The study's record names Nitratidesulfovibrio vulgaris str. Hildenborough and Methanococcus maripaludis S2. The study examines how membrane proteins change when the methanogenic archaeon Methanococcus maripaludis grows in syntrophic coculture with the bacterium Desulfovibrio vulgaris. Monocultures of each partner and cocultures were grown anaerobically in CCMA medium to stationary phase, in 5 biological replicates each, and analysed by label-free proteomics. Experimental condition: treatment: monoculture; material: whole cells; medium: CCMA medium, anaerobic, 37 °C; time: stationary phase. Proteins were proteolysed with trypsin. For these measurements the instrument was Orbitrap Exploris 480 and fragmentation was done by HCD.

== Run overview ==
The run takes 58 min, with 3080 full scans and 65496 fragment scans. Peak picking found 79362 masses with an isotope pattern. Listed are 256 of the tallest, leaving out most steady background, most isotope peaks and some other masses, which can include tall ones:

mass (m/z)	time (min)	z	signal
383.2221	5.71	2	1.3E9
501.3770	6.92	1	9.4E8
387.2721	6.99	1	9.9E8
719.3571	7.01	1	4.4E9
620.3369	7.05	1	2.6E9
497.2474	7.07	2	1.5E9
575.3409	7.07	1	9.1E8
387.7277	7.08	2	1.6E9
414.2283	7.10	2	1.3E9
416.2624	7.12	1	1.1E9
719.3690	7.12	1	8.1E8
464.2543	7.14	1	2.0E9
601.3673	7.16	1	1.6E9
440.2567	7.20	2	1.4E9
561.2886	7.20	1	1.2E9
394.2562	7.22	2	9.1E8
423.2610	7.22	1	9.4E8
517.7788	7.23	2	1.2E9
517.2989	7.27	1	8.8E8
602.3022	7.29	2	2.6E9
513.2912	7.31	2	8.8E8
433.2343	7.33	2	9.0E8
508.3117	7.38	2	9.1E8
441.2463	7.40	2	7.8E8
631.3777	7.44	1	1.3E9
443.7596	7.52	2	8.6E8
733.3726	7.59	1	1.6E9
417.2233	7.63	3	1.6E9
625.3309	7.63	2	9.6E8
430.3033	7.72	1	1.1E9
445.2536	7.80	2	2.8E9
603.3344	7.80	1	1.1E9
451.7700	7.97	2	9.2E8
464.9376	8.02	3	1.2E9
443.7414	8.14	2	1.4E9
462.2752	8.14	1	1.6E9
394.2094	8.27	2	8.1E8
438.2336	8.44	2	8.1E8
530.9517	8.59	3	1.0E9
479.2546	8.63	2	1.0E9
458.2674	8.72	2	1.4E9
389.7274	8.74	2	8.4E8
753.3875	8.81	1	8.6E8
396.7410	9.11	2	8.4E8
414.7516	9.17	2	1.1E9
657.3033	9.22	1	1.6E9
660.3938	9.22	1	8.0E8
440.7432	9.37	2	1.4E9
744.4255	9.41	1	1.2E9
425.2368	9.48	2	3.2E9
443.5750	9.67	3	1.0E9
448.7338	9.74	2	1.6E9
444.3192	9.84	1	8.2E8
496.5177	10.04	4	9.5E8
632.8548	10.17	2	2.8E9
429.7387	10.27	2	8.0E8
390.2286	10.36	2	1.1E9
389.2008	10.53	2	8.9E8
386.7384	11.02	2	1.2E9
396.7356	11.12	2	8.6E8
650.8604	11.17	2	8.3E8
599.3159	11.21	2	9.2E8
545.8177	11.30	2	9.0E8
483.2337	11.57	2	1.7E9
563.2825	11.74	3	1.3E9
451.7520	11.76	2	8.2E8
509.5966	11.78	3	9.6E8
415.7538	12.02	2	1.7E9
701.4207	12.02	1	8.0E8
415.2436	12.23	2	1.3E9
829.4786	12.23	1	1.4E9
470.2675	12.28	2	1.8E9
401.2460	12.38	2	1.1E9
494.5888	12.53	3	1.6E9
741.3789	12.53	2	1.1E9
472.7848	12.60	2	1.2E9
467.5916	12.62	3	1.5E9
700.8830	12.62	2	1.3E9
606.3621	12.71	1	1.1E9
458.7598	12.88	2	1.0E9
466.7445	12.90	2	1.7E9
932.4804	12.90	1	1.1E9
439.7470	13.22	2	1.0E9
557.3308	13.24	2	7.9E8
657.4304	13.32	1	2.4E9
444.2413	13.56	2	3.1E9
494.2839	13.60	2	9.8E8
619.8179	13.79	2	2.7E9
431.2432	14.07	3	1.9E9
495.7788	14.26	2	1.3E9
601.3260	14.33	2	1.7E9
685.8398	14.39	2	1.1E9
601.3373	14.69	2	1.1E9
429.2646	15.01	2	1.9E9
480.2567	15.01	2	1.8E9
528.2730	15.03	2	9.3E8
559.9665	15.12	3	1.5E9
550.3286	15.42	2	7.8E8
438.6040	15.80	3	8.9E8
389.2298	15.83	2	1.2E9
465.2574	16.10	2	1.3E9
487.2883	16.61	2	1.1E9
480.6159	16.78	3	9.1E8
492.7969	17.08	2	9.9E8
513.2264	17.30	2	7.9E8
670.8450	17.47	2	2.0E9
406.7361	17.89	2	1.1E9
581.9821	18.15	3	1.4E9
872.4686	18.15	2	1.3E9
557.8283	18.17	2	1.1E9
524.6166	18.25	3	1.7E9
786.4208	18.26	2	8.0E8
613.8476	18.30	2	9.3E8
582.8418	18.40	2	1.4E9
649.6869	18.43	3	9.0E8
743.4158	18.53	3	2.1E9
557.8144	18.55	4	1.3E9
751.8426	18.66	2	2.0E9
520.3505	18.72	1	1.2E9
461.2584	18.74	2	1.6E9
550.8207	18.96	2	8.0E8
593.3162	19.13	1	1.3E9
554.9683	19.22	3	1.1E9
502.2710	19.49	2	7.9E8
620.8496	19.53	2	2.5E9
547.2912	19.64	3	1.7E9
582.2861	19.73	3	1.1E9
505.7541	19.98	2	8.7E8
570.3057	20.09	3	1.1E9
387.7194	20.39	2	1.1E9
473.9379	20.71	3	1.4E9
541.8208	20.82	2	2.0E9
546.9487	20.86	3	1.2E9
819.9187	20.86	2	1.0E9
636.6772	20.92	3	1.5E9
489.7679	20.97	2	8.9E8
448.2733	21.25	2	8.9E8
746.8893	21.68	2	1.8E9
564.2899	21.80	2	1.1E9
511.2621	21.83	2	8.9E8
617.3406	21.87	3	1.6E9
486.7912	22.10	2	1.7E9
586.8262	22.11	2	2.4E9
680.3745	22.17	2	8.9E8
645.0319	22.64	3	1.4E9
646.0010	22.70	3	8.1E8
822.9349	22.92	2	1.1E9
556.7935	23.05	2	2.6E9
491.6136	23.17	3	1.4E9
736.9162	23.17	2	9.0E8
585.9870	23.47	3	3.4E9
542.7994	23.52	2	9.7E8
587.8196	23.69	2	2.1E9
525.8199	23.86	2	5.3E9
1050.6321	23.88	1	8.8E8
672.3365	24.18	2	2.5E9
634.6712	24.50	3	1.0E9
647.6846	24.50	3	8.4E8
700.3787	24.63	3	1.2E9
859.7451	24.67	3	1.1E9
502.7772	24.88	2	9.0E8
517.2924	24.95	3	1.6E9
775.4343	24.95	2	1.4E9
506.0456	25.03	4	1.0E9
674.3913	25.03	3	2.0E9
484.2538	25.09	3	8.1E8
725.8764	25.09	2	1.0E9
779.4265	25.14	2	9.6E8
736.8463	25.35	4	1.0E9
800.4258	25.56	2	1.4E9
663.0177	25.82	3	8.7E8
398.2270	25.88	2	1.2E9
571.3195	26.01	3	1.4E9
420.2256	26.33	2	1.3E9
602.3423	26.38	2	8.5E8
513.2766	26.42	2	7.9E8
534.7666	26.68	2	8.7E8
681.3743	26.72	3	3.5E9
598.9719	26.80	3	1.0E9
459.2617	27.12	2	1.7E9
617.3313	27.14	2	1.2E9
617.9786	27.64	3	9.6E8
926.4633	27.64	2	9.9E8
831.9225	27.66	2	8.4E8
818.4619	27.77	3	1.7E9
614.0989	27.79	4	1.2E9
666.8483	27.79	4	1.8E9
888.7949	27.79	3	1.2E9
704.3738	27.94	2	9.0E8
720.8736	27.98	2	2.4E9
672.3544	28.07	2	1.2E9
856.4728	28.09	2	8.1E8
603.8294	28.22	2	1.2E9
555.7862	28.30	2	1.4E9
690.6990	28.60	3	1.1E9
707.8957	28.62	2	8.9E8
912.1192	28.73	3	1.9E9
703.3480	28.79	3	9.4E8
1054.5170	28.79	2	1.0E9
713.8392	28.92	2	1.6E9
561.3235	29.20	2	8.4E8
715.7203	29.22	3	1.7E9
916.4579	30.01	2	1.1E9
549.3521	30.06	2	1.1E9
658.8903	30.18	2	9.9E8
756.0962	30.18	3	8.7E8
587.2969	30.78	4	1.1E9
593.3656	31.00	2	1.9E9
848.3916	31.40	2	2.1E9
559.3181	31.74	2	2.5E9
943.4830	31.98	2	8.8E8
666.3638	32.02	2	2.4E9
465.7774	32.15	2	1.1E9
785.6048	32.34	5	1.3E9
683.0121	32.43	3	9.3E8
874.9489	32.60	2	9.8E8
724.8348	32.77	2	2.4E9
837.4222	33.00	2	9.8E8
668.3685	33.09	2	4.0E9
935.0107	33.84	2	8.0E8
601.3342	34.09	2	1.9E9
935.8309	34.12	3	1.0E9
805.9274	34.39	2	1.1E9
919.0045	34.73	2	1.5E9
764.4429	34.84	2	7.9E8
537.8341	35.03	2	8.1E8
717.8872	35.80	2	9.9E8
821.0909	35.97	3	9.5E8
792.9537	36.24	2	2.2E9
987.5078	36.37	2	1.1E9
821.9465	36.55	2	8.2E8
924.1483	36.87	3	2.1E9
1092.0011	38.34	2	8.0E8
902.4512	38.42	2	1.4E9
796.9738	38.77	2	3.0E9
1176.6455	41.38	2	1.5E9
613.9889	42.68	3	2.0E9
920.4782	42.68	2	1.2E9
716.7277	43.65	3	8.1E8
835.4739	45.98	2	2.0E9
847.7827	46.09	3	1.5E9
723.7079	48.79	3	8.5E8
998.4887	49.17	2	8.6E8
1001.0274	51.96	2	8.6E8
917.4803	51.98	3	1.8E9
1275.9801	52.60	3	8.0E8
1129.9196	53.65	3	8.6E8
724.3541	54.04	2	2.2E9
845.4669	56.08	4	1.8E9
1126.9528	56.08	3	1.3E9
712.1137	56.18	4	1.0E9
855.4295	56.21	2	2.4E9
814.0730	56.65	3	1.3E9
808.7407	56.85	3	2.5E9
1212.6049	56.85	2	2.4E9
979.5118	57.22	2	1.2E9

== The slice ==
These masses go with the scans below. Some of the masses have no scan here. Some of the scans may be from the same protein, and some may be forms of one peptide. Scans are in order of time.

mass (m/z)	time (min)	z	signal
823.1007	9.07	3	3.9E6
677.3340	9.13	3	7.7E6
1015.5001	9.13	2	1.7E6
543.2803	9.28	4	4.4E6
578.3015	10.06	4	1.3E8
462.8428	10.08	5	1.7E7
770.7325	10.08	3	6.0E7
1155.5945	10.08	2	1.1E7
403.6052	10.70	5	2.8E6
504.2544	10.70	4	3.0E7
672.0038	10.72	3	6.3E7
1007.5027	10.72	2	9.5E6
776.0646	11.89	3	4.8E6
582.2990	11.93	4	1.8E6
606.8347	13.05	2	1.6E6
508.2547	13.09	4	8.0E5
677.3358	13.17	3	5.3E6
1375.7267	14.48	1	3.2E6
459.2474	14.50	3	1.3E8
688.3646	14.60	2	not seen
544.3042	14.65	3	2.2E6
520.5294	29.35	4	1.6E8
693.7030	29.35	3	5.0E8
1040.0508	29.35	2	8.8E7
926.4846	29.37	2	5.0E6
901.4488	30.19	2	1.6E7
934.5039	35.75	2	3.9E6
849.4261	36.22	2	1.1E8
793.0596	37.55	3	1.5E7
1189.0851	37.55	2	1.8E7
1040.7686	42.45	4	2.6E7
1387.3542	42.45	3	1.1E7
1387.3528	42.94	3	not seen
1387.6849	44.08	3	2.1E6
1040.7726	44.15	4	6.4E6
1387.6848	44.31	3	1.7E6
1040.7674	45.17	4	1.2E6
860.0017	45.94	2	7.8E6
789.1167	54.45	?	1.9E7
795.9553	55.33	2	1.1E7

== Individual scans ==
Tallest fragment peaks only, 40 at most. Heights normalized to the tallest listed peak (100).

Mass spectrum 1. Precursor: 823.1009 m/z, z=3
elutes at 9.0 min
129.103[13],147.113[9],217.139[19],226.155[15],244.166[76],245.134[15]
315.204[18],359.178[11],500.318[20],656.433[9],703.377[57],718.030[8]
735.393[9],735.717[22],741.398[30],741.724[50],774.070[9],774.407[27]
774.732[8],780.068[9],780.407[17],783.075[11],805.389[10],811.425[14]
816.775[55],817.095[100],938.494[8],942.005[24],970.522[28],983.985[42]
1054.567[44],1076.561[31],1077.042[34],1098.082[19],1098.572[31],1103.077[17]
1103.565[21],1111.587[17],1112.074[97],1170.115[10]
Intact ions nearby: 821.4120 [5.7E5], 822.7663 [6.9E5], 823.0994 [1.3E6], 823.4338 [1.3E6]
Candidate: MINPAGPTHGHEIRPSDGKAPKR as its M+1 isotope [0.60]
Interpreted peaks:
ion	m/z
precursor-NH3+++	817.095
y20+++	703.377
precursor-H2O+++	816.775
y20++	1054.567
y21+++	741.398
y18++	970.522
y17++	942.005
a2	217.139
y21++	1111.587
y21-NH3++	1103.077
b2	245.134
b3	359.178

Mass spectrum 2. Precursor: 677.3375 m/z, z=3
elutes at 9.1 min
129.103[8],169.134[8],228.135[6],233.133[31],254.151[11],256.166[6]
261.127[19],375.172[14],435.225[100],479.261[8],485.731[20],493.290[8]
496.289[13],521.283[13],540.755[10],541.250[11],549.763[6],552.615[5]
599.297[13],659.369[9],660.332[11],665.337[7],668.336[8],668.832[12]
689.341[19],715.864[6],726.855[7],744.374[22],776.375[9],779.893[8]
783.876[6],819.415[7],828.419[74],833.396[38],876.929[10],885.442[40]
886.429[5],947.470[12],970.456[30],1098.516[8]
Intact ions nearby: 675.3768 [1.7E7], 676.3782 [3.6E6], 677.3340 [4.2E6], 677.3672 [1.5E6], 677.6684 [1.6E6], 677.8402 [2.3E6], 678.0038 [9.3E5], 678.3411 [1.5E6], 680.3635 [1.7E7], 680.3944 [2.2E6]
Candidate: M[+15.9949]INPAGPTHGHEIRPSDGK [0.90]
Interpreted peaks:
ion	m/z
y16++	828.419
y17++	885.442
a2	233.133
y14++	744.374
b2	261.127
b3	375.172
internal EIRP	496.289
y17-NH3++	876.929
b5-CH4SO	479.261
y15++	779.893
y1-H2O	129.103
y16-H2O++	819.415
y13++	715.864
y16+++	552.615

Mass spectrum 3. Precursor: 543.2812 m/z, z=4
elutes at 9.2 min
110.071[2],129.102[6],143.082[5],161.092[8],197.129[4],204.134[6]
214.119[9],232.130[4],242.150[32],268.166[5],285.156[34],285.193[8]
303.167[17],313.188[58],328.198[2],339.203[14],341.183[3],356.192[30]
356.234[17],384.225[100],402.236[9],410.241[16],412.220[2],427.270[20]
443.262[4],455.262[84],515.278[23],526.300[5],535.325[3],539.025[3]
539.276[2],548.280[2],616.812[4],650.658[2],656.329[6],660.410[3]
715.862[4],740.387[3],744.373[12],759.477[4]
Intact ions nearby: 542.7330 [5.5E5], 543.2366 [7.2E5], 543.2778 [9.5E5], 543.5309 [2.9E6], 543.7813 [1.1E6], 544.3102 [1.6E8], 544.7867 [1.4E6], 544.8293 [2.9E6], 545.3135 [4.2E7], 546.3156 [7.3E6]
Compared with scan 2, the neutral mass is about 140.11 Da heavier. Recurring here: scan 2's y13++ and y14++. Moved by the same mass: that scan's b3 to 515.278 (b4 here).
Candidate: RMINPAGPTHGHEIRPSDGK [0.90]
Interpreted peaks:
ion	m/z
b4	515.278
y14++	744.373
y1-H2O	129.102
b18+++	656.329
y2	204.134
y13++	715.862
y11++	616.812
b7	740.387
precursor-NH3++++	539.025
y10++	548.280
y10-H2O++	539.276
immonium H	110.071

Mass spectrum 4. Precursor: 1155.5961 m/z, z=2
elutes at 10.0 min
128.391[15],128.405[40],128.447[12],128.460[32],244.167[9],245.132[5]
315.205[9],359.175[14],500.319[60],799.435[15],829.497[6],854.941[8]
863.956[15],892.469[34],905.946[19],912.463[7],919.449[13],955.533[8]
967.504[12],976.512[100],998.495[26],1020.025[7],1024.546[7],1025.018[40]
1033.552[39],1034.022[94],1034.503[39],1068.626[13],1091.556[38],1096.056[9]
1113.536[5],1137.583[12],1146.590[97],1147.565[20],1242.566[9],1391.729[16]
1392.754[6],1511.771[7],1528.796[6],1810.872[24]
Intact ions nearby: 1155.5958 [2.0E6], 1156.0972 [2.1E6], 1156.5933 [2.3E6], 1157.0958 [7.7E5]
Candidate: MINPAGPTHGHEIRPSDGKAPK [0.99]
Interpreted peaks:
ion	m/z
y19++	976.512
precursor-H2O++	1146.590
b20++	1034.022
y5	500.319
b20-H2O++	1025.018
y17++	892.469
b19++	998.495
b17	1810.872
b17++	905.946
y13	1391.729
y16++	863.956
y8	799.435
b3	359.175
y10	1068.626
b9	919.449
y19-H2O++	967.504
y3	315.205
b12	1242.566
y2	244.167
y16-H2O++	854.941
y9	955.533
b14	1511.771
y14	1528.796
b11	1113.536
b2	245.132

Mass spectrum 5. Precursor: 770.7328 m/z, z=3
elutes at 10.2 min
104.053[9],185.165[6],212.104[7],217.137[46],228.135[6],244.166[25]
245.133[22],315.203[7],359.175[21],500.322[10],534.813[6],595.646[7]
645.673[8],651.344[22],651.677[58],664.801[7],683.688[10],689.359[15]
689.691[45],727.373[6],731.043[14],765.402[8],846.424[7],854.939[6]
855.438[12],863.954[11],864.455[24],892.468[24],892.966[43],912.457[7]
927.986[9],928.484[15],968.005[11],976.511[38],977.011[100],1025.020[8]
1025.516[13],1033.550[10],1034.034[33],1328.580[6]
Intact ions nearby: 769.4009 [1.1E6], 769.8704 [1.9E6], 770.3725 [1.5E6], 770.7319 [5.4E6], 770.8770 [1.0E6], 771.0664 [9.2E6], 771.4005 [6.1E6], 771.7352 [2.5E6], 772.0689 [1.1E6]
Same neutral mass as scan 4, at another charge and at about the same time. Recurring here: that scan's b2, b3, y2, y3, y5, y16++, y17++ and y19++.
Candidate: MINPAGPTHGHEIRPSDGKAPK [0.90]
Interpreted peaks:
ion	m/z
a2	217.137
y17++ isotope	892.966
y19++	976.511
y2	244.166
y17++	892.468
b2	245.133
y19+++	651.344
b3	359.175
y18++ isotope	928.484
y20+++	689.359
y16-NH3++	855.438
y19-NH3++	968.005
y16++	863.954
y5	500.322
y18++	927.986
immonium M	104.053
y3	315.203
y10++	534.813

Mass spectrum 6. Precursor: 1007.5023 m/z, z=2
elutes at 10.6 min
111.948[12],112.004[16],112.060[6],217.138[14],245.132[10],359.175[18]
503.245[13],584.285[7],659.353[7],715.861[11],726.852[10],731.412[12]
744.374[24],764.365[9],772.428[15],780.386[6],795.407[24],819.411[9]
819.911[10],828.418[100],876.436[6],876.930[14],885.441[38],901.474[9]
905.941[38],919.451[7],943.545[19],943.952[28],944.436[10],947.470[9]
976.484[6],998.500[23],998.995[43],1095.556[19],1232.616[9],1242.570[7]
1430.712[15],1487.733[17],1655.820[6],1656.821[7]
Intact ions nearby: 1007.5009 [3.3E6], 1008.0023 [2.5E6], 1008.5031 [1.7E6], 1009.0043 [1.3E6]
Compared with scan 2, the neutral mass is about 16.00 Da lighter. Recurring here: that scan's y13++, y14++, y16++ and y17++. Shifted by that mass: that scan's b2 to 245.132, b3 to 359.175.
Candidate: MINPAGPTHGHEIRPSDGK [0.99]
Interpreted peaks:
ion	m/z
y16++	828.418
precursor-NH3++	998.995
b17++	905.941
y17++	885.441
y14++	744.374
precursor-H2O++	998.500
y10	1095.556
b3	359.175
y14	1487.733
y7	772.428
y13	1430.712
a2	217.138
y17-NH3++	876.930
y5	503.245
y13++	715.861
y16-NH3++	819.911
b2	245.132
y11	1232.616
y8	901.474
y16-H2O++	819.411
b8-H2O	764.365
y6	659.353
b6	584.285
y16 isotope	1656.821
b12	1242.570
b9	919.451
b10	976.484
y17-H2O++	876.436
y16	1655.820

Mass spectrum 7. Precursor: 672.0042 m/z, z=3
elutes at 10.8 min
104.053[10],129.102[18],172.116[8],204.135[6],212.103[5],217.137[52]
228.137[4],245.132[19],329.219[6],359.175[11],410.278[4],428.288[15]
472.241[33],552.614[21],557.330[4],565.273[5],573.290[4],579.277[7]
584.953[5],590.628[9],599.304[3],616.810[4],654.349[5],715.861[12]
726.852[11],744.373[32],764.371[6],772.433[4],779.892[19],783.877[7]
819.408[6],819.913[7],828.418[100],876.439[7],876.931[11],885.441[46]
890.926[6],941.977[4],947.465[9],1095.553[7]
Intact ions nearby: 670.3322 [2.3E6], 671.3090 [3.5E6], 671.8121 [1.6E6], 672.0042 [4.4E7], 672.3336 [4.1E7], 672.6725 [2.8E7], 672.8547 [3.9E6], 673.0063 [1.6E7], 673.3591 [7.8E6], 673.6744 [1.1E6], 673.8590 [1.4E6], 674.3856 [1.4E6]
Same neutral mass as scan 6, in a different charge state and at about the same time. Shared peaks include that scan's b2, b3, y7, y10, y13++, y14++, y16++ and y17++.
Candidate: MINPAGPTHGHEIRPSDGK [0.99]
Interpreted peaks:
ion	m/z
y16++	828.418
a2	217.137
y17++	885.441
y14++	744.373
y16+++	552.614
b2	245.132
y15++	779.892
y1-H2O	129.102
y13++	715.861
b3	359.175
y17-NH3++	876.931
immonium M	104.053
y17+++	590.628
y10	1095.553
y16-H2O++ isotope	819.913
y17-H2O++	876.439
y2	204.135
b8-H2O	764.371
y16-H2O++	819.408
internal NP	212.103
internal IN	228.137
y7	772.433
y11++	616.810
y18++	941.977

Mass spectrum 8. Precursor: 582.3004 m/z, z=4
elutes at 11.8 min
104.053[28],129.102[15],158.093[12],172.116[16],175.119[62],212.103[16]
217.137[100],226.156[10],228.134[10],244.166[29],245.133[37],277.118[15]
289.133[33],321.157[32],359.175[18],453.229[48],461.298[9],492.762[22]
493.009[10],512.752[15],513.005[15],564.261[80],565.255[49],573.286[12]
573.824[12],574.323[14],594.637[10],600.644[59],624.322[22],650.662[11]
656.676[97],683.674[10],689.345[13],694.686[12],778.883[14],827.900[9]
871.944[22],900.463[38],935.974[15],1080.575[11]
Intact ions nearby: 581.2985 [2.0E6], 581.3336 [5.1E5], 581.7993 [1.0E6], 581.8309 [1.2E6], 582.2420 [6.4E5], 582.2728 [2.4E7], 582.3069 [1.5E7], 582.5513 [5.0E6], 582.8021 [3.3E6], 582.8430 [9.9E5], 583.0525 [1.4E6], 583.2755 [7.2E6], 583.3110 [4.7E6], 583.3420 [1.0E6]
Candidate: MINPAGPTH[+15.9949]GHEIRPSDGKAPK [0.15] or MINPAGPTHGH[+15.9949]EIRPSDGKAPK [0.15]
The site of the modification is ambiguous.
Interpreted peaks for the leading candidate:
ion	m/z
a2	217.137
y19+++	656.676
y17+++	600.644
y17++	900.463
b2	245.133
y2	244.166
immonium M	104.053
y18+++	624.322
y16++	871.944
b3	359.175
internal NP	212.103
y1-H2O	129.102
y18++	935.974
y20+++	694.686
internal IN	228.134
y2-H2O	226.156

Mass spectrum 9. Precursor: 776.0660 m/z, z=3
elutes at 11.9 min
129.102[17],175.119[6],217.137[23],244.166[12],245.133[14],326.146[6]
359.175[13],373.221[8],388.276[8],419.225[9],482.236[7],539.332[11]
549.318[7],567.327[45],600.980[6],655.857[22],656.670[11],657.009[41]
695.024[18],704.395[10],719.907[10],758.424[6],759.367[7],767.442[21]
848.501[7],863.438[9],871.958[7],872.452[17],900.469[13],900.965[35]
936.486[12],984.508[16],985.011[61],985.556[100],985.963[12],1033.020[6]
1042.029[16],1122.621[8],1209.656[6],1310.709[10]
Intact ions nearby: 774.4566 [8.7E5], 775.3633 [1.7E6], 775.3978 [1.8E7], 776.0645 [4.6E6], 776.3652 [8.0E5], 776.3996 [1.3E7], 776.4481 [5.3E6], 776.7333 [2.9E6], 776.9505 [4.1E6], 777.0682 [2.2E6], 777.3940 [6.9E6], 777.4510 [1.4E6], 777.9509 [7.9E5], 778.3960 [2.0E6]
Candidate: MINPAGPTH[+15.9949]GHEIRPSDGKAPK [0.15] or MINPAGPTHGH[+15.9949]EIRPSDGKAPK [0.15]
The site of the modification is ambiguous.
Interpreted peaks for the leading candidate:
ion	m/z
a2	217.137
y1-H2O	129.102
y19++	984.508
b20++	1042.029
b2	245.133
b3	359.175
y17++	900.469
y2	244.166
y16-NH3++	863.438
y16++	871.958
b20-H2O++	1033.020

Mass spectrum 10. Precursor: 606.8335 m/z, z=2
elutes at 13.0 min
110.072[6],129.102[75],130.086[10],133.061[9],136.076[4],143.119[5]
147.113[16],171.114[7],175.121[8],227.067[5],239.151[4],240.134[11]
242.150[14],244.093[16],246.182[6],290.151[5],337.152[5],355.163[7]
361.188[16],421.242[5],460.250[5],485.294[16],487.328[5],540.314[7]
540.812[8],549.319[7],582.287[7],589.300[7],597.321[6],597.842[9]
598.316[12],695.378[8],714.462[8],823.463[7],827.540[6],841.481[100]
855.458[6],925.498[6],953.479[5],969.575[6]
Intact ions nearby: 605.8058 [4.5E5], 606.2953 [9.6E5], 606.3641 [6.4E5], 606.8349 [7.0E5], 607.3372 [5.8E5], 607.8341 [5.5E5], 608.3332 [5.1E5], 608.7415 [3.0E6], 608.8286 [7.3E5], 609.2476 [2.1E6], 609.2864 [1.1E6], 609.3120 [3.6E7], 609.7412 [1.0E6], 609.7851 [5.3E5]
Candidate: DQKPQELNIK [0.99]
Interpreted peaks:
ion	m/z
y7	841.481
y1-H2O	129.102
y1	147.113
y8++	485.294
b2	244.093
precursor-NH3++	598.316
y1-NH3	130.086
y9-NH3++	540.812
internal PQELNI	695.378
y9++	549.319
b3-NH3	355.163
internal PQELN	582.287
y9-H2O++	540.314
y7-H2O	823.463
y8	969.575
y7++	421.242
b8	953.479
b5-H2O++	290.151
y4	487.328
b2-NH3	227.067

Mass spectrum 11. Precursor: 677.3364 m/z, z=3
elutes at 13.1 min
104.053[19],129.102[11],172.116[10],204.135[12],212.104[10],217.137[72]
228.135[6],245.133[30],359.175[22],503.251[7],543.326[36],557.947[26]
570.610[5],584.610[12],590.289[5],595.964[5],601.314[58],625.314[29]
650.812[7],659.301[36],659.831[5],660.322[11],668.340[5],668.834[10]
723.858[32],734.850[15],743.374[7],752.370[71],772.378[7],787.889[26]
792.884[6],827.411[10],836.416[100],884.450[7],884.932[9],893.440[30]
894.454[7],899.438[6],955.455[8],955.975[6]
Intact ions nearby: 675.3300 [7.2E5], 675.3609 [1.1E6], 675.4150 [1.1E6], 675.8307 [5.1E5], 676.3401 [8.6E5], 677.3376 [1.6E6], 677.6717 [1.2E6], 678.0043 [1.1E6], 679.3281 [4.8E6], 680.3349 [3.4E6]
Candidate: MINPAGPTH[+15.9949]GHEIRPSDGK [0.15] or MINPAGPTHGH[+15.9949]EIRPSDGK [0.15]
The site of the modification is ambiguous.
Interpreted peaks for the leading candidate:
ion	m/z
y16++	836.416
a2	217.137
y14++	752.370
y13++	723.858
b2	245.133
y17++	893.440
y16+++	557.947
y15++	787.889
b3	359.175
immonium M	104.053
y2	204.135
y1-H2O	129.102
internal NP	212.104
y16-H2O++	827.411
y17-NH3++	884.932
y8-NH3	884.450
y5	503.251
internal IN	228.135
y17+++	595.964

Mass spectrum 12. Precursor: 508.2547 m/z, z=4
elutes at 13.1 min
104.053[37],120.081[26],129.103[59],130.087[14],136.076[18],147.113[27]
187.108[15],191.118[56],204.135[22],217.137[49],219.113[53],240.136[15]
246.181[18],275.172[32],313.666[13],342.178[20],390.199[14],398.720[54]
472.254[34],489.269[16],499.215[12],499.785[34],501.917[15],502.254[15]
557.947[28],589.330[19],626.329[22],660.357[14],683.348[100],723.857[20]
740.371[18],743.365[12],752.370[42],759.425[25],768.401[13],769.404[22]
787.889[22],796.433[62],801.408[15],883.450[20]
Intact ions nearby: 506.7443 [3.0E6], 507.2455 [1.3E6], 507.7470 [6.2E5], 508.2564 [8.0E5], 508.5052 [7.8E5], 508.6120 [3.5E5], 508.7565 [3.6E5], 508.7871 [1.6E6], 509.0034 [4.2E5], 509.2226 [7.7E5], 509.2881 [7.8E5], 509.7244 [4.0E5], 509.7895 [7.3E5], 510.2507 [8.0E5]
Candidate: MINPAGPTH[+15.9949]GHEIRPSDGK [0.15] or MINPAGPTHGH[+15.9949]EIRPSDGK [0.15]
The site of the modification is ambiguous.
Interpreted peaks for the leading candidate:
ion	m/z
y1-H2O	129.103
a2	217.137
y14++	752.370
immonium M	104.053
y16+++	557.947
y1	147.113
y2	204.135
y15++	787.889
y13++	723.857
y14+++ isotope	502.254
y2-NH3	187.108
y14+++	501.917
y1-NH3	130.087
y14-H2O++	743.365

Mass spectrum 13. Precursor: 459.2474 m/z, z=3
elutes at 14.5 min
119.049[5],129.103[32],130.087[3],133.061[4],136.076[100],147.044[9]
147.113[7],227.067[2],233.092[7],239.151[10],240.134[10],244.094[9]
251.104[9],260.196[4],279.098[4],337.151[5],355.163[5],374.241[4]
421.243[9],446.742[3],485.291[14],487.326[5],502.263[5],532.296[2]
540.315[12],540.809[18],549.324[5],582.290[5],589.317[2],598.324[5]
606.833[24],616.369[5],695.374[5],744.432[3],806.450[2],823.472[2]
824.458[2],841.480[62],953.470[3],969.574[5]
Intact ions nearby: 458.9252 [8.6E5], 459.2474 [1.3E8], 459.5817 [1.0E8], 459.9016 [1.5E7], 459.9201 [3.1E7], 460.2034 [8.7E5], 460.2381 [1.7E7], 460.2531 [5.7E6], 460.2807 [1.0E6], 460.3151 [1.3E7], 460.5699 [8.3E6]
Against scan 10, this peptide measures about 163.07 Da heavier. Recurring here: scan 10's y1, y4, y7, y7++, y8, y8++ and y9++.
Candidate: YDQKPQELNIK [0.99]
Interpreted peaks:
ion	m/z
immonium Y	136.076
y7	841.480
y1-H2O	129.103
y10++	606.833
y9-NH3++	540.809
y8++	485.291
y9-H2O++	540.315
y7++	421.243
a2	251.104
internal DQ	244.094
y1	147.113
internal PQELN	582.290
y9++	549.324
y10-NH3++	598.324
y8	969.574
y4	487.326
internal PQELNI	695.374
y5	616.369
internal PQE	355.163
internal PQE-H2O	337.151
b2	279.098
y2	260.196
y3	374.241
y1-NH3	130.087
y6	744.432
y7-NH3	824.458
y7-H2O	823.472

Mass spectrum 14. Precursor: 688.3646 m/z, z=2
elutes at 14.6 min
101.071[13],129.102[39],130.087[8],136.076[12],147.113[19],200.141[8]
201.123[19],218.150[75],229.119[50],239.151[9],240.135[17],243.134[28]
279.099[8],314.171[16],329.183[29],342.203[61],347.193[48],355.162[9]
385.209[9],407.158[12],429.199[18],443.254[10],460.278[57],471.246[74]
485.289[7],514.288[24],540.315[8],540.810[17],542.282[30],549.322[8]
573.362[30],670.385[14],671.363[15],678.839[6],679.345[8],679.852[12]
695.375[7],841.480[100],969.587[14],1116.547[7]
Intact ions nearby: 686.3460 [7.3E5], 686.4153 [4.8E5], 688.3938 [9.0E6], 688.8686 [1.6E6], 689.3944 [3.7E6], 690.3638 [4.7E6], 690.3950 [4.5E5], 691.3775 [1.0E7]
The same neutral mass as scan 13, at another charge and at about the same time. The peaks in common include scan 13's b2, y1, y7, y8, y8++ and y9++.
Candidate: YDQKPQELNIK [0.99]
Interpreted peaks:
ion	m/z
y7	841.480
y1-H2O	129.102
y1	147.113
y9-NH3++	540.810
y8	969.587
immonium Q	101.071
b3	407.158
immonium Y	136.076
precursor-NH3++	679.852
internal PQE	355.162
y1-NH3	130.087
b2	279.099
y9++	549.322
y9-H2O++	540.315
b9	1116.547
y8++	485.289
internal PQELNI	695.375

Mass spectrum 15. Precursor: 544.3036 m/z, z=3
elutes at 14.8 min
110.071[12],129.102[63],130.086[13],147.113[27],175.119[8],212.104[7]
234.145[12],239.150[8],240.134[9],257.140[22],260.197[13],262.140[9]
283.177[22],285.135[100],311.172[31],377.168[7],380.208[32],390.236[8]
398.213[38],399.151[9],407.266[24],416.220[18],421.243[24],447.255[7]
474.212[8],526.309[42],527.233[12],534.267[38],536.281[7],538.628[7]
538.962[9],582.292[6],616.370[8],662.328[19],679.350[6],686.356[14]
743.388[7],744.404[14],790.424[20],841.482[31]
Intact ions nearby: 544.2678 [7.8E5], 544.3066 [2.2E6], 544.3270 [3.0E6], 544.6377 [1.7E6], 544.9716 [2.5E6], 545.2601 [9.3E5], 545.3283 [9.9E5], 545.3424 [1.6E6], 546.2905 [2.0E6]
Compared with scan 13, the neutral mass is about 255.17 Da heavier. The peaks in common include that scan's y1, y2, y5, y7 and y7++. Shifted by that mass: scan 13's b2 to 534.267 (b4 here).
Candidate: VRYDQKPQELNIK [0.99]
Interpreted peaks:
ion	m/z
y1-H2O	129.102
b4	534.267
y7	841.482
y1	147.113
y7++	421.243
b6	790.424
b5	662.328
b11++	686.356
y2	260.197
y1-NH3	130.086
precursor-NH3+++ isotope	538.962
b2-NH3	239.150
y5	616.370
precursor-NH3+++	538.628
internal PQELN	582.292

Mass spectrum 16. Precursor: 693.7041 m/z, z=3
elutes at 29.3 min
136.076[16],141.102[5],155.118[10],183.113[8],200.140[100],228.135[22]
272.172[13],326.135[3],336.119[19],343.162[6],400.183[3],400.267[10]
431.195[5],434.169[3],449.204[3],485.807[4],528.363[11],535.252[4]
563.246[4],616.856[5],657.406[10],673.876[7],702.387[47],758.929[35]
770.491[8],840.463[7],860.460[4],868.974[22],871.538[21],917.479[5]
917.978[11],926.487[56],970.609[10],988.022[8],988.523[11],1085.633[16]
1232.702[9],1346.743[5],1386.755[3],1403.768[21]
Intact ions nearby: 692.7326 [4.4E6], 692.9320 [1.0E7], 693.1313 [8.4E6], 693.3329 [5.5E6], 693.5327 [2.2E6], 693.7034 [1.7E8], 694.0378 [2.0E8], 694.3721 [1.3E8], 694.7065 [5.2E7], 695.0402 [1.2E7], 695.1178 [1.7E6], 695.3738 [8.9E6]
Candidate: NIDGYIGNFDVTLEKKPR [0.99]
Interpreted peaks:
ion	m/z
a2	200.140
y16++	926.487
y12++	702.387
y13++	758.929
y15++	868.974
b2	228.135
y12	1403.768
y7	871.538
internal DGY	336.119
immonium Y	136.076
y9	1085.633
y2	272.172
y16-NH3++	917.978
y4	528.363
y8	970.609
y3	400.267
y5	657.406
y10	1232.702
y6	770.491
y11++	673.876
y14++	840.463
b3	343.162
y11	1346.743
y16-H2O++	917.479
y10++	616.856
y8++	485.807
a5	535.252
y15-NH3++	860.460
b5	563.246
b4	400.183
internal IDGY	449.204
internal GNFD	434.169
b3-NH3	326.135

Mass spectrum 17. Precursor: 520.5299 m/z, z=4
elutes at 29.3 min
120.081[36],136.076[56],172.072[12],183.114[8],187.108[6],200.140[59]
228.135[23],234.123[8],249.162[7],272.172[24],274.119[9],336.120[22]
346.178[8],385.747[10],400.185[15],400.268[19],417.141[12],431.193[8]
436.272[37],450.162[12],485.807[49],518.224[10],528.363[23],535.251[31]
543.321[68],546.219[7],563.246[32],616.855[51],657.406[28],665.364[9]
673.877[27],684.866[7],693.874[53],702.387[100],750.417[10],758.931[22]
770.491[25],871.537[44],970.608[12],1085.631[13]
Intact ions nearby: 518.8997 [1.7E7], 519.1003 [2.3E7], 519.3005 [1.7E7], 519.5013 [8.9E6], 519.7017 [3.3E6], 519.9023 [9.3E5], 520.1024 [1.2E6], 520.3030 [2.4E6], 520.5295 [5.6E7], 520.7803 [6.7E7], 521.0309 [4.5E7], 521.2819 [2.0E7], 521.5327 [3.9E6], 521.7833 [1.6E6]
Same neutral mass as scan 16, in a different charge state and at about the same time. Recurring here: that scan's y7, y8, y8++, y9, y10++, y11++, y12++ and y13++.
Candidate: NIDGYIGNFDVTLEKKPR [0.99]
Interpreted peaks:
ion	m/z
y12++	702.387
y9++	543.321
a2	200.140
immonium Y	136.076
y12-NH3++	693.874
y10++	616.855
y8++	485.807
y7	871.537
y7++	436.272
immonium F	120.081
b5	563.246
a5	535.251
y5	657.406
y11++	673.877
y6	770.491
y2	272.172
b2	228.135
y4	528.363
internal DGY	336.120
y13++	758.931
y3	400.268
b4	400.185
y9	1085.631
y8	970.608
internal GN	172.072
y13-NH3++	750.417
y6++	385.747
y11-NH3++	665.364
b5-NH3	546.219

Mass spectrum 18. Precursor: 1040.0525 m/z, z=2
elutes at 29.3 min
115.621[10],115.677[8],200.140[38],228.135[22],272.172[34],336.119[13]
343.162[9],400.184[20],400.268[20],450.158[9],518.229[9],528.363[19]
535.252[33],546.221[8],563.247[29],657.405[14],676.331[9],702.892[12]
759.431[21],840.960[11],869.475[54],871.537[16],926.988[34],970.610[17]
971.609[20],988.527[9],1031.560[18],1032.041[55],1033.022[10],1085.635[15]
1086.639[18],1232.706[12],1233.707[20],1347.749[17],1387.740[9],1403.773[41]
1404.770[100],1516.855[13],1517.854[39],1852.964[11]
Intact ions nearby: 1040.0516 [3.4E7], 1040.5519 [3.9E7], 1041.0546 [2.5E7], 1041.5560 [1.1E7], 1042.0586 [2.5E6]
Same neutral mass as scan 16, at another charge and at about the same time. The peaks in common include that scan's y3, y4, y5, y7, y8, y9, y10 and y12.
Candidate: NIDGYIGNFDVTLEKKPR [0.99]
Interpreted peaks:
ion	m/z
y12	1403.773
a2	200.140
y2	272.172
a5	535.252
b5	563.247
b2	228.135
b4	400.184
y8 isotope	971.609
y3	400.268
y4	528.363
y9 isotope	1086.639
y8	970.610
y7	871.537
y9	1085.635
y5	657.405
internal DGY	336.119
y13	1516.855
y10	1232.706
b3	343.162
b6	676.331
b5-NH3	546.221

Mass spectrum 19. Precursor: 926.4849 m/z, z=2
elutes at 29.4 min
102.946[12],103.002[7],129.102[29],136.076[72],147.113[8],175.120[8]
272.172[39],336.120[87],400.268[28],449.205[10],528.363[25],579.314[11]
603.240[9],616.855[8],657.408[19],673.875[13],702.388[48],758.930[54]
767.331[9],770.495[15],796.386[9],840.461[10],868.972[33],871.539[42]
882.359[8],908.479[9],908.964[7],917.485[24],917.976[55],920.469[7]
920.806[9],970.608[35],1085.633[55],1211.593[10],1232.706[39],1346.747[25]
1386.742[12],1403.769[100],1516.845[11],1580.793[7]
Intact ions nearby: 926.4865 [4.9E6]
Relative to scan 18, the neutral mass is about 227.14 Da lighter. The two peak together, so the shorter may have broken off the longer in the ion source. Recurring here: that scan's y4, y5, y7, y8, y9, y10, y12 and y13. Moved by the same mass: that scan's b5 to 336.120 (b3 here), b6 to 449.205 (b4 here).
Candidate: DGYIGNFDVTLEKKPR [0.99]
Interpreted peaks:
ion	m/z
y12	1403.769
b3	336.120
immonium Y	136.076
y9	1085.633
precursor-NH3++	917.976
y13++	758.930
y12++	702.388
y7	871.539
y2	272.172
y10	1232.706
y8	970.608
y15++	868.972
y3	400.268
y4	528.363
y11	1346.747
precursor-H2O++	917.485
y5	657.408
y6	770.495
y11++	673.875
y12-NH3	1386.742
y13	1516.845
y14++	840.461
b4	449.205
b6-NH3	603.240
b7	767.331
b8	882.359
y10++	616.855
y1	175.120
b14	1580.793

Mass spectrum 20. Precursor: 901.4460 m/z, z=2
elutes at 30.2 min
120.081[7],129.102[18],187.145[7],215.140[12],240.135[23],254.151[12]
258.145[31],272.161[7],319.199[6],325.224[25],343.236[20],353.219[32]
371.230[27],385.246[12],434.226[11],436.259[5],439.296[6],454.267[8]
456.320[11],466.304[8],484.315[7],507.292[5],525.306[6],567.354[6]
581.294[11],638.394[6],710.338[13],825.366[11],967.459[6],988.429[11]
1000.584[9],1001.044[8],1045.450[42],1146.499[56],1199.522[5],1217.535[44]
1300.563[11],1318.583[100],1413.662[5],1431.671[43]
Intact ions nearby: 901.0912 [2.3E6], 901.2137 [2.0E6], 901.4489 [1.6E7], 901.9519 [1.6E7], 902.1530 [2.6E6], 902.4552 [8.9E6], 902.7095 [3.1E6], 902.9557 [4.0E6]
Candidate: VGTIITATGYDEFDATK [0.99]
Interpreted peaks:
ion	m/z
y12	1318.583
y10	1146.499
y11	1217.535
y13	1431.671
y9	1045.450
b4-H2O	353.219
b3	258.145
b4	371.230
b3-H2O	240.135
a4	343.236
a2	129.102
y6	710.338
internal GTII	385.246
internal TI	215.140
internal GTI-H2O	254.151
y5	581.294
y8	988.429
y12-H2O	1300.563
y4	434.226
y7	825.366
a5	456.320
b5-H2O	466.304
immonium F	120.081
internal GTI	272.161
internal TI-CO	187.145
b5	484.315
y3	319.199
b7-H2O	638.394
b6-H2O	567.354
y13-H2O	1413.662
y11-H2O	1199.522

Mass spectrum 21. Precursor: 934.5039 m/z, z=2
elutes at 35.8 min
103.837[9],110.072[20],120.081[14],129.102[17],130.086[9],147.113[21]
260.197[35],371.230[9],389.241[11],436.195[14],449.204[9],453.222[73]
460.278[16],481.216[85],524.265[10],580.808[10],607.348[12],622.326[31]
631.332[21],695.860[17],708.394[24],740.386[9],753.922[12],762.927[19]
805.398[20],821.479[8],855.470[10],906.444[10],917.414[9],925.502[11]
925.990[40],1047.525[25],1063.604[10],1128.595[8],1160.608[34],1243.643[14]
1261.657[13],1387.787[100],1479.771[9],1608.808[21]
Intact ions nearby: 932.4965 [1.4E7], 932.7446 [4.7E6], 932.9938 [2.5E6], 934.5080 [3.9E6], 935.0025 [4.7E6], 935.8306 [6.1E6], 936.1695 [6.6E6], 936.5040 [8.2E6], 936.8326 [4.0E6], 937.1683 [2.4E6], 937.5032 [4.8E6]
Candidate: SAANHPNIELITFAEIK [0.99]
Interpreted peaks:
ion	m/z
y12	1387.787
b5	481.216
a5	453.222
precursor-NH3++	925.990
y2	260.197
b11	1160.608
b12-H2O++	622.326
b10	1047.525
y6	708.394
b12++	631.332
b15	1608.808
y1	147.113
b8	805.398
immonium H	110.072
y13++	762.927
b13-H2O++	695.860
y1-H2O	129.102
y4	460.278
b12-H2O	1243.643
immonium F	120.081
b12	1261.657
y5	607.348
y13-H2O++	753.922
precursor-H2O++	925.502
y3	389.241
b10++	524.265
y9	1063.604
y15++	855.470
b11++	580.808
b14	1479.771
b14++	740.386
y1-NH3	130.086
b9-NH3	917.414
y3-H2O	371.230
internal TFAE	449.204
y7	821.479

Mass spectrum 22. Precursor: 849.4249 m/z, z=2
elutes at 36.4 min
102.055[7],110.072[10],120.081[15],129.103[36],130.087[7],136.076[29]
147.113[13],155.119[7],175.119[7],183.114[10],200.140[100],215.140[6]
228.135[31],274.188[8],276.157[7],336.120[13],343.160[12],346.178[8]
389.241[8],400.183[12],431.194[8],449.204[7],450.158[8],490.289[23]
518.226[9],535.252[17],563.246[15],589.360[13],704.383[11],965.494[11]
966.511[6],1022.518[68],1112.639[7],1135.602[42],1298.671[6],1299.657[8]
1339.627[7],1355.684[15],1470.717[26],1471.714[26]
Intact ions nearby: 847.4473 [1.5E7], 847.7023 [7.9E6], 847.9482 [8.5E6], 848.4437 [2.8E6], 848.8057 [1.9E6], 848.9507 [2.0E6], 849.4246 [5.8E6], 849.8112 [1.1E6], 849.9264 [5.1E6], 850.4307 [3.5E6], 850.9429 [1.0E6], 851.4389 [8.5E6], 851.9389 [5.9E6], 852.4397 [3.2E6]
Against scan 18, this peptide measures about 381.26 Da lighter. Recurring here: scan 18's b2, b3, b4 and b5. Moved by the same mass: scan 18's y4 to 147.113 (y1 here), y5 to 276.157 (y2 here), y7 to 490.289 (y4 here), y8 to 589.360 (y5 here), y9 to 704.383 (y6 here).
Candidate: NIDGYIGNFDVTLEK [0.99]
Interpreted peaks:
ion	m/z
a2	200.140
y9	1022.518
y10	1135.602
y1-H2O	129.103
b2	228.135
immonium Y	136.076
y13 isotope	1471.714
y13	1470.717
y4	490.289
a5	535.252
y12	1355.684
b5	563.246
immonium F	120.081
y5	589.360
y1	147.113
internal DGY	336.120
b4	400.183
b3	343.160
y8	965.494
y6	704.383
y3	389.241
y2	276.157
immonium E	102.055
y1-NH3	130.087
internal IDGY	449.204
internal TL	215.140
y11	1298.671

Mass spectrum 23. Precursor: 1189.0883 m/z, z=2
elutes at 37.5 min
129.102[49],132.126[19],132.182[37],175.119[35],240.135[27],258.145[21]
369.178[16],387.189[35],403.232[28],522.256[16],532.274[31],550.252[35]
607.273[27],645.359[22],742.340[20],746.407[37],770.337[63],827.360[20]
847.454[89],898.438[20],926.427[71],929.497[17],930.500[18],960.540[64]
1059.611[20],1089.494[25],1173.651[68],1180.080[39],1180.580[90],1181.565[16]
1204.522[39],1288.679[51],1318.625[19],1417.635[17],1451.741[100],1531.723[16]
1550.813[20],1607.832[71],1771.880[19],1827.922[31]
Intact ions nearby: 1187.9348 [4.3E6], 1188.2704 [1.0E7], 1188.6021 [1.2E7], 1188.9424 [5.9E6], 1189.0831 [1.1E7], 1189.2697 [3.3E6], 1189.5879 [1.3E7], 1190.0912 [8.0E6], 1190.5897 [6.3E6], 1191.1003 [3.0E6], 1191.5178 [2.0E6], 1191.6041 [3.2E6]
Candidate: KEEYGYGVYDNVITTLEVER [0.99]
Interpreted peaks:
ion	m/z
y12	1451.741
precursor-NH3++	1180.580
y7	847.454
b8	926.427
y14	1607.832
y10	1173.651
y8	960.540
b6	770.337
y11	1288.679
precursor-H2O++	1180.080
b10	1204.522
y6	746.407
b4	550.252
y1	175.119
b3	387.189
y16	1827.922
y4	532.274
y3	403.232
b5	607.273
b2-H2O	240.135
b9	1089.494
y5	645.359
b2	258.145
y13	1550.813
b7	827.360
a6	742.340
a8	898.438
y9	1059.611
b12	1417.635
a4	522.256
b3-H2O	369.178

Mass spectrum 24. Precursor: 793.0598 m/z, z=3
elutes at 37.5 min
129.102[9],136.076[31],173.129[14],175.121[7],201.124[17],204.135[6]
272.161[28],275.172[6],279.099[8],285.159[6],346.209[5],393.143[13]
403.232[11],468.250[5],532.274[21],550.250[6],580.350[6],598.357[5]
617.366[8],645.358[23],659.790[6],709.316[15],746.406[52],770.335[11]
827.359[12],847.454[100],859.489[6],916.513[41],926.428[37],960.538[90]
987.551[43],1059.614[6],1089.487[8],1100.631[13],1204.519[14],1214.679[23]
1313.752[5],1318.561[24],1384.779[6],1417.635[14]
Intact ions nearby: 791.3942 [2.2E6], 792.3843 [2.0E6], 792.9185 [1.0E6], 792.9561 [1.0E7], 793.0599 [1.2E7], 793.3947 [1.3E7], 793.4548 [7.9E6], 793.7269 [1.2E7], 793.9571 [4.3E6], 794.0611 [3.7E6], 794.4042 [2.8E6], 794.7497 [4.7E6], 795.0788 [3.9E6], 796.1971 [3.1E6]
The same neutral mass as scan 23, in a different charge state and at about the same time. The peaks in common include that scan's y1, y3, y4, y5, y6, y7, y8 and y9.
Candidate: KEEYGYGVYDNVITTLEVER [0.99]
Interpreted peaks:
ion	m/z
y7	847.454
y8	960.538
y6	746.406
b8	926.428
immonium Y	136.076
b11	1318.561
y5	645.358
y4	532.274
b12++	709.316
b12	1417.635
b10	1204.519
internal YDN	393.143
b7	827.359
b6	770.335
y3	403.232
b9	1089.487
internal YD	279.099
y1	175.121
y9	1059.614
b11++	659.790
b4	550.250
Looks chimeric with: TVAVNLAGIEGTLAAGK, 2+, precursor 792.95. Ions: b2 201.124, y2 204.135, b3 272.161, y3 275.172, y4 346.209, b6 598.357, y7 617.366, y9 859.489, y10 916.513, y11 987.551, y12 1100.631, y13 1214.679, y14 1313.752, y15 1384.779

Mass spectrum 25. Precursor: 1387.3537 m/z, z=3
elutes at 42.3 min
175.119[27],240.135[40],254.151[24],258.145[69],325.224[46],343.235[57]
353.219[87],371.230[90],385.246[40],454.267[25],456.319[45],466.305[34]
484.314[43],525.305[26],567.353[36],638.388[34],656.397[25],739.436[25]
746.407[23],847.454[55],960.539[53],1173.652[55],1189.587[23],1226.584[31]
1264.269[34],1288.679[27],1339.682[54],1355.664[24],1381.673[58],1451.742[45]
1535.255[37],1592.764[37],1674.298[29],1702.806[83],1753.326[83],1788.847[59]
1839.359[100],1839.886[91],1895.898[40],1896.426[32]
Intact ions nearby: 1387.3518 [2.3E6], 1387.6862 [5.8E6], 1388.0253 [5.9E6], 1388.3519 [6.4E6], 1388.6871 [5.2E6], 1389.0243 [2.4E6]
Against scan 23, the neutral mass is about 1782.88 Da heavier. The peaks in common include that scan's y1, y6, y7, y8, y10, y11 and y12.
Candidate: VGTIITATGYDEFDATKKEEYGYGVYDNVITTLEVER [0.90]
Interpreted peaks:
ion	m/z
b4	371.230
b4-H2O	353.219
b3	258.145
precursor-NH3+++	1381.673
a4	343.235
y10	1173.652
y7	847.454
y8	960.539
a5	456.319
y12	1451.742
b5	484.314
b3-H2O	240.135
internal GTII	385.246
b6-H2O	567.353
b5-H2O	466.305
b7-H2O	638.388
y11	1288.679
y1	175.119
b7	656.397
b8-H2O	739.436
y6	746.407

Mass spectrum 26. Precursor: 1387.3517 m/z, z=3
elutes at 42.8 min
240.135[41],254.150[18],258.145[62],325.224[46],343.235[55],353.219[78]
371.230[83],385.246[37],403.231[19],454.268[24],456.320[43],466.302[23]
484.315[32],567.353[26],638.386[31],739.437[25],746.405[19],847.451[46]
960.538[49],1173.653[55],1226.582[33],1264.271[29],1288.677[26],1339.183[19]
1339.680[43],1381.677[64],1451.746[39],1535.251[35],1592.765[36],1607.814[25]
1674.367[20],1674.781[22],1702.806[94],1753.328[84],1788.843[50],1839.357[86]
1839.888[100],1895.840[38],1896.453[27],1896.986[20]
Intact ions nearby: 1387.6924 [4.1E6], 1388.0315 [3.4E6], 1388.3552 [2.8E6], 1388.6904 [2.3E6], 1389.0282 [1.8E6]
The same precursor as scan 25. Recurring here: scan 25's b4, b5, y6, y7, y8, y10, y11 and y12.
Candidate: VGTIITATGYDEFDATKKEEYGYGVYDNVITTLEVER [0.90]
Interpreted peaks:
ion	m/z
b4	371.230
b4-H2O	353.219
precursor-NH3+++	1381.677
b3	258.145
y10	1173.653
a4	343.235
y8	960.538
y7	847.451
a5	456.320
y23++ isotope	1339.680
b3-H2O	240.135
y12	1451.746
internal GTII	385.246
b5	484.315
b7-H2O	638.386
y11	1288.677
b6-H2O	567.353
b8-H2O	739.437
b5-H2O	466.302
y3	403.231
y6	746.405
y23++	1339.183

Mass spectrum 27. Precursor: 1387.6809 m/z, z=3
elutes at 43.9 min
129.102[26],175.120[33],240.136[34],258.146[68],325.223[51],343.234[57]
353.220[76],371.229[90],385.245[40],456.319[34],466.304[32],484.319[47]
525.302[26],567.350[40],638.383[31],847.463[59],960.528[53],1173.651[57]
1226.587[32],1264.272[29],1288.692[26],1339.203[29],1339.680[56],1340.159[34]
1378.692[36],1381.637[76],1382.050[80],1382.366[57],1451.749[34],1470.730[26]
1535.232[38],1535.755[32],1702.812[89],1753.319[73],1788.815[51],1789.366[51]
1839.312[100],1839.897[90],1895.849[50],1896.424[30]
Candidate: no reliable match

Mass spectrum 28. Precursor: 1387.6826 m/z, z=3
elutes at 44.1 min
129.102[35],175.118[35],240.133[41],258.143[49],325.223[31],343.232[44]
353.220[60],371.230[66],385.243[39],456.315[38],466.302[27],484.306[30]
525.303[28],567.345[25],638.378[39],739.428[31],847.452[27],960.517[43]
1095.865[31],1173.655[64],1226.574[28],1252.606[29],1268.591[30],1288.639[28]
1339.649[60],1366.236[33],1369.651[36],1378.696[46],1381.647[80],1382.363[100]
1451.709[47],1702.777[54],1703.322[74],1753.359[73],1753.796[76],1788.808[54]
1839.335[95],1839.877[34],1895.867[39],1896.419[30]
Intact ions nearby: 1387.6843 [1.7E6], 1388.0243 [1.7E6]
Candidate: none found

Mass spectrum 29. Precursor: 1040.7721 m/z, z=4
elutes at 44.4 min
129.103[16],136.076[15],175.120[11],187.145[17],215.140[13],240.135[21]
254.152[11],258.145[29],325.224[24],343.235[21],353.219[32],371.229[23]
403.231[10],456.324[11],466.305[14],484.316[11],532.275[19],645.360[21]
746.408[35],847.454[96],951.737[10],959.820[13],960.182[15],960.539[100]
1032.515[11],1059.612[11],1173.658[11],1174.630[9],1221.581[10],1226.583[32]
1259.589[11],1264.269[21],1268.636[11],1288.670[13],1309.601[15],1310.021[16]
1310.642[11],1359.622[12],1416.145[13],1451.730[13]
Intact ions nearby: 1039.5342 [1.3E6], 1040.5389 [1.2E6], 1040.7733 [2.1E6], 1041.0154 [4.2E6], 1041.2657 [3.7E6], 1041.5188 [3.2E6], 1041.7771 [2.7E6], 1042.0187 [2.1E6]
The same neutral mass as scan 25, at another charge, but 2 min later. Shared peaks include that scan's b5, y1, y6, y7, y8, y10, y11 and y12.
Candidate: VGTIITATGYDEFDATKKEEYGYGVYDNVITTLEVER [0.90]
Interpreted peaks:
ion	m/z
y8	960.539
y7	847.454
y6	746.408
b4-H2O	353.219
b3	258.145
b4	371.229
a4	343.235
y5	645.360
b3-H2O	240.135
y4	532.275
internal TI-CO	187.145
a2	129.103
immonium Y	136.076
b5-H2O	466.305
y11	1288.670
y12	1451.730
internal TI	215.140
y9	1059.612
y1	175.120
y10	1173.658
b5	484.316
b12	1221.581
y3	403.231

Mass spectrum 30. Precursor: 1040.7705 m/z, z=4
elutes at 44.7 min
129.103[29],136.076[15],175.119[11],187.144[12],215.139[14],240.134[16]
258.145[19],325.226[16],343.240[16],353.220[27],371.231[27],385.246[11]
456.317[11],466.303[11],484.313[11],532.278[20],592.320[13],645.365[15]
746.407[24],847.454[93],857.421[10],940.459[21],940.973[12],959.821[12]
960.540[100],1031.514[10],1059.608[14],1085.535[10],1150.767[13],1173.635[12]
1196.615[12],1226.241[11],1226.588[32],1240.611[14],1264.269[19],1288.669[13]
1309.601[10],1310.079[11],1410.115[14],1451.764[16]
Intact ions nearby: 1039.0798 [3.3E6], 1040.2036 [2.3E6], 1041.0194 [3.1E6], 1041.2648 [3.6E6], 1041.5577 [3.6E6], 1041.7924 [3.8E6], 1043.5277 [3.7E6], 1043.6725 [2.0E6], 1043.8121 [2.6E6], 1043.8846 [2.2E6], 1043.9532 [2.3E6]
Same precursor as scan 29 and at about the same time. The peaks in common include that scan's y4, y5, y6, y7, y8, y9, y10 and y11.
Candidate: VGTIITATGYDEFDATKKEEYGYGVYDNVITTLEVER [0.90]
Interpreted peaks:
ion	m/z
y8	960.540
y7	847.454
a2	129.103
b4	371.231
b4-H2O	353.220
y6	746.407
y4	532.278
b3	258.145
b3-H2O	240.134
y12	1451.764
immonium Y	136.076
y5	645.365
internal TI	215.139
y9	1059.608
y11	1288.669
internal TI-CO	187.144
y10	1173.635
a5	456.317
b5	484.313
internal GTII	385.246
y1	175.119
y32+++	1226.241
b5-H2O	466.303
b20++	1085.535

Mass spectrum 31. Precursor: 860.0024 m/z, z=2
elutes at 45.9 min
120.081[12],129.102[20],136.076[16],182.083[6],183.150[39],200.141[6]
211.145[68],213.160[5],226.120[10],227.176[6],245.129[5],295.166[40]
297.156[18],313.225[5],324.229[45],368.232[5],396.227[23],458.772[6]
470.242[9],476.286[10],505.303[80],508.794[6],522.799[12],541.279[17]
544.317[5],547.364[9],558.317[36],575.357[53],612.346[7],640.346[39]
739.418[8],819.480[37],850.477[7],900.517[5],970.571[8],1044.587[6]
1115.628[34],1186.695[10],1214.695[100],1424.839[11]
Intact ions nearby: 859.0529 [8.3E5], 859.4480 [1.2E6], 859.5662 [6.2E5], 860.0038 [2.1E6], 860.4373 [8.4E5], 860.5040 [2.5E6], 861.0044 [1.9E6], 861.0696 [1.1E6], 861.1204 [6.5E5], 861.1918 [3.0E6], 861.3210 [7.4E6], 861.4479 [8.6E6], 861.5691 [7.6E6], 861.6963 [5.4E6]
Candidate: KAIYVPFPQAVPLLY [0.99]
Interpreted peaks:
ion	m/z
b11	1214.695
y4	505.303
internal PL	211.145
b5	575.357
internal PLL	324.229
y2	295.166
internal PFPQAV	640.346
internal PL-CO	183.150
b7	819.480
b10++	558.317
b10	1115.628
internal PQAV	396.227
internal PQA	297.156
internal PFPQA	541.279
immonium Y	136.076
b9++	522.799
immonium F	120.081
b13	1424.839
internal PQ	226.120
b4	476.286
a11	1186.695
a5	547.364
internal PFPQ	470.242
b9	1044.587
internal LL	227.176
b2	200.141
y1	182.083
b8++	458.772
internal PF	245.129
b3	313.225
y8	900.517

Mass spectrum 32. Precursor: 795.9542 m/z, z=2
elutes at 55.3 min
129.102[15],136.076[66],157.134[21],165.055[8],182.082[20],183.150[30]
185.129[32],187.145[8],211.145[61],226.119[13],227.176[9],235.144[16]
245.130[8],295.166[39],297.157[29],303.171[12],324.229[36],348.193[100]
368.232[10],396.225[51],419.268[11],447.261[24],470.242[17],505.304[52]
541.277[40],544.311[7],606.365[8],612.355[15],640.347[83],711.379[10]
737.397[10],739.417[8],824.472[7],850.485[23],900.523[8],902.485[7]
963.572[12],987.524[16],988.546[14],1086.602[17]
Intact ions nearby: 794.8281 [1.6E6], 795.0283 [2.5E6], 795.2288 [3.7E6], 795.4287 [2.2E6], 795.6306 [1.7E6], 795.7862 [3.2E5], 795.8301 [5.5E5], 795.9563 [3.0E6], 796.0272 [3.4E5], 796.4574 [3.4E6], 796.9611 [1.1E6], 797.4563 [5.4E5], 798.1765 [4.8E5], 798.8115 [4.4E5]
Compared with scan 31, this peptide measures about 128.10 Da lighter. The peaks in common include scan 31's y1, y2, y4 and y8. Moved by the same mass: scan 31's b3 to 185.129 (b2 here), b4 to 348.193 (b3 here), b5 to 447.261 (b4 here), b10 to 987.524 (b9 here), b11 to 1086.602 (b10 here).
Candidate: AIYVPFPQAVPLLY [0.99]
Interpreted peaks:
ion	m/z
b3	348.193
internal PFPQAV	640.347
immonium Y	136.076
internal PL	211.145
y4	505.304
internal PQAV	396.225
internal PFPQA	541.277
y2	295.166
internal PLL	324.229
b2	185.129
internal PL-CO	183.150
internal PQA	297.157
b4	447.261
a2	157.134
y1	182.082
b10	1086.602
internal PFPQ	470.242
b9	987.524
internal PQ	226.119
a4	419.268
internal LL	227.176
internal PF	245.130
y8	900.523
internal PQAVPL	606.365
b5	544.311

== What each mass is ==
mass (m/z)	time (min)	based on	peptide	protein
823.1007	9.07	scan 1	MINPAGPTHGHEIRPSDGKAPKR as its M+1 isotope (uncertain)	hdrA, if the peptide is right
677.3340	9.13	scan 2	M[+15.9949]INPAGPTHGHEIRPSDGK	hdrA
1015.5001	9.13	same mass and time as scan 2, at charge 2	M[+15.9949]INPAGPTHGHEIRPSDGK	hdrA
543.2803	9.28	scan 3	RMINPAGPTHGHEIRPSDGK	hdrA
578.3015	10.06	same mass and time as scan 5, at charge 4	MINPAGPTHGHEIRPSDGKAPK	hdrA
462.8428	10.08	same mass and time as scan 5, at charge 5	MINPAGPTHGHEIRPSDGKAPK	hdrA
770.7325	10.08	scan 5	MINPAGPTHGHEIRPSDGKAPK	hdrA
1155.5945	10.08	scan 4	MINPAGPTHGHEIRPSDGKAPK	hdrA
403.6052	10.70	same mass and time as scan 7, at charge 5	MINPAGPTHGHEIRPSDGK	hdrA
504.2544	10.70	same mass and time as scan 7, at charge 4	MINPAGPTHGHEIRPSDGK	hdrA
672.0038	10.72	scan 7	MINPAGPTHGHEIRPSDGK	hdrA
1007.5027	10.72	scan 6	MINPAGPTHGHEIRPSDGK	hdrA
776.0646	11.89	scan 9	MINPAGPTH[+15.9949]GHEIRPSDGKAPK (only a guess)	hdrA, if the peptide is right
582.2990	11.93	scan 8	MINPAGPTH[+15.9949]GHEIRPSDGKAPK (only a guess)	hdrA, if the peptide is right
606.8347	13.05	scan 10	DQKPQELNIK	hdrA
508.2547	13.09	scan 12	MINPAGPTH[+15.9949]GHEIRPSDGK (only a guess)	hdrA, if the peptide is right
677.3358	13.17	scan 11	MINPAGPTH[+15.9949]GHEIRPSDGK (only a guess)	hdrA, if the peptide is right
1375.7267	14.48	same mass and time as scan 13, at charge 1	YDQKPQELNIK	hdrA
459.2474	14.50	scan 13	YDQKPQELNIK	hdrA
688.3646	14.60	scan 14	YDQKPQELNIK	hdrA
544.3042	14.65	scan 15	VRYDQKPQELNIK	hdrA
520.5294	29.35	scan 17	NIDGYIGNFDVTLEKKPR	hdrA
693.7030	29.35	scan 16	NIDGYIGNFDVTLEKKPR	hdrA
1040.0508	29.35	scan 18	NIDGYIGNFDVTLEKKPR	hdrA
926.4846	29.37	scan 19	DGYIGNFDVTLEKKPR	hdrA
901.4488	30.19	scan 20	VGTIITATGYDEFDATK	hdrA
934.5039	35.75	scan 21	SAANHPNIELITFAEIK	hdrA
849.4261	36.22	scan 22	NIDGYIGNFDVTLEK	hdrA
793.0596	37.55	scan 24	KEEYGYGVYDNVITTLEVER	hdrA
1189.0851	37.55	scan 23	KEEYGYGVYDNVITTLEVER	hdrA
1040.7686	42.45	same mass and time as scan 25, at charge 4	VGTIITATGYDEFDATKKEEYGYGVYDNVITTLEVER	hdrA
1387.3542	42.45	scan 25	VGTIITATGYDEFDATKKEEYGYGVYDNVITTLEVER	hdrA
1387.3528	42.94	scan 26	VGTIITATGYDEFDATKKEEYGYGVYDNVITTLEVER	hdrA
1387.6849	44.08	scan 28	not assigned	-
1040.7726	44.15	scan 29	VGTIITATGYDEFDATKKEEYGYGVYDNVITTLEVER	hdrA
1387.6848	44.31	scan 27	not assigned	-
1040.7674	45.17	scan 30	VGTIITATGYDEFDATKKEEYGYGVYDNVITTLEVER	hdrA
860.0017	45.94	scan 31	KAIYVPFPQAVPLLY	hdrA
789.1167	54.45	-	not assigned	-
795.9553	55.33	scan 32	AIYVPFPQAVPLLY	hdrA

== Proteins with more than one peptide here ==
- Scans 2, 3, 4, 5, 6, 7, 10, 13, 14, 15, 16, 17, 18, 19, 20, 21, 22, 23, 24, 25, 26, 29, 30, 31 and 32: 15 peptides of H(2)/formate:CoB-CoM heterodisulfide,ferredoxin reductase subunit A (hdrA, Q6LWL2). These scans cover residues 205-239, 272-286 and 308-379 of its 658 residues. Scans 1, 8, 9, 11 and 12 may belong here too.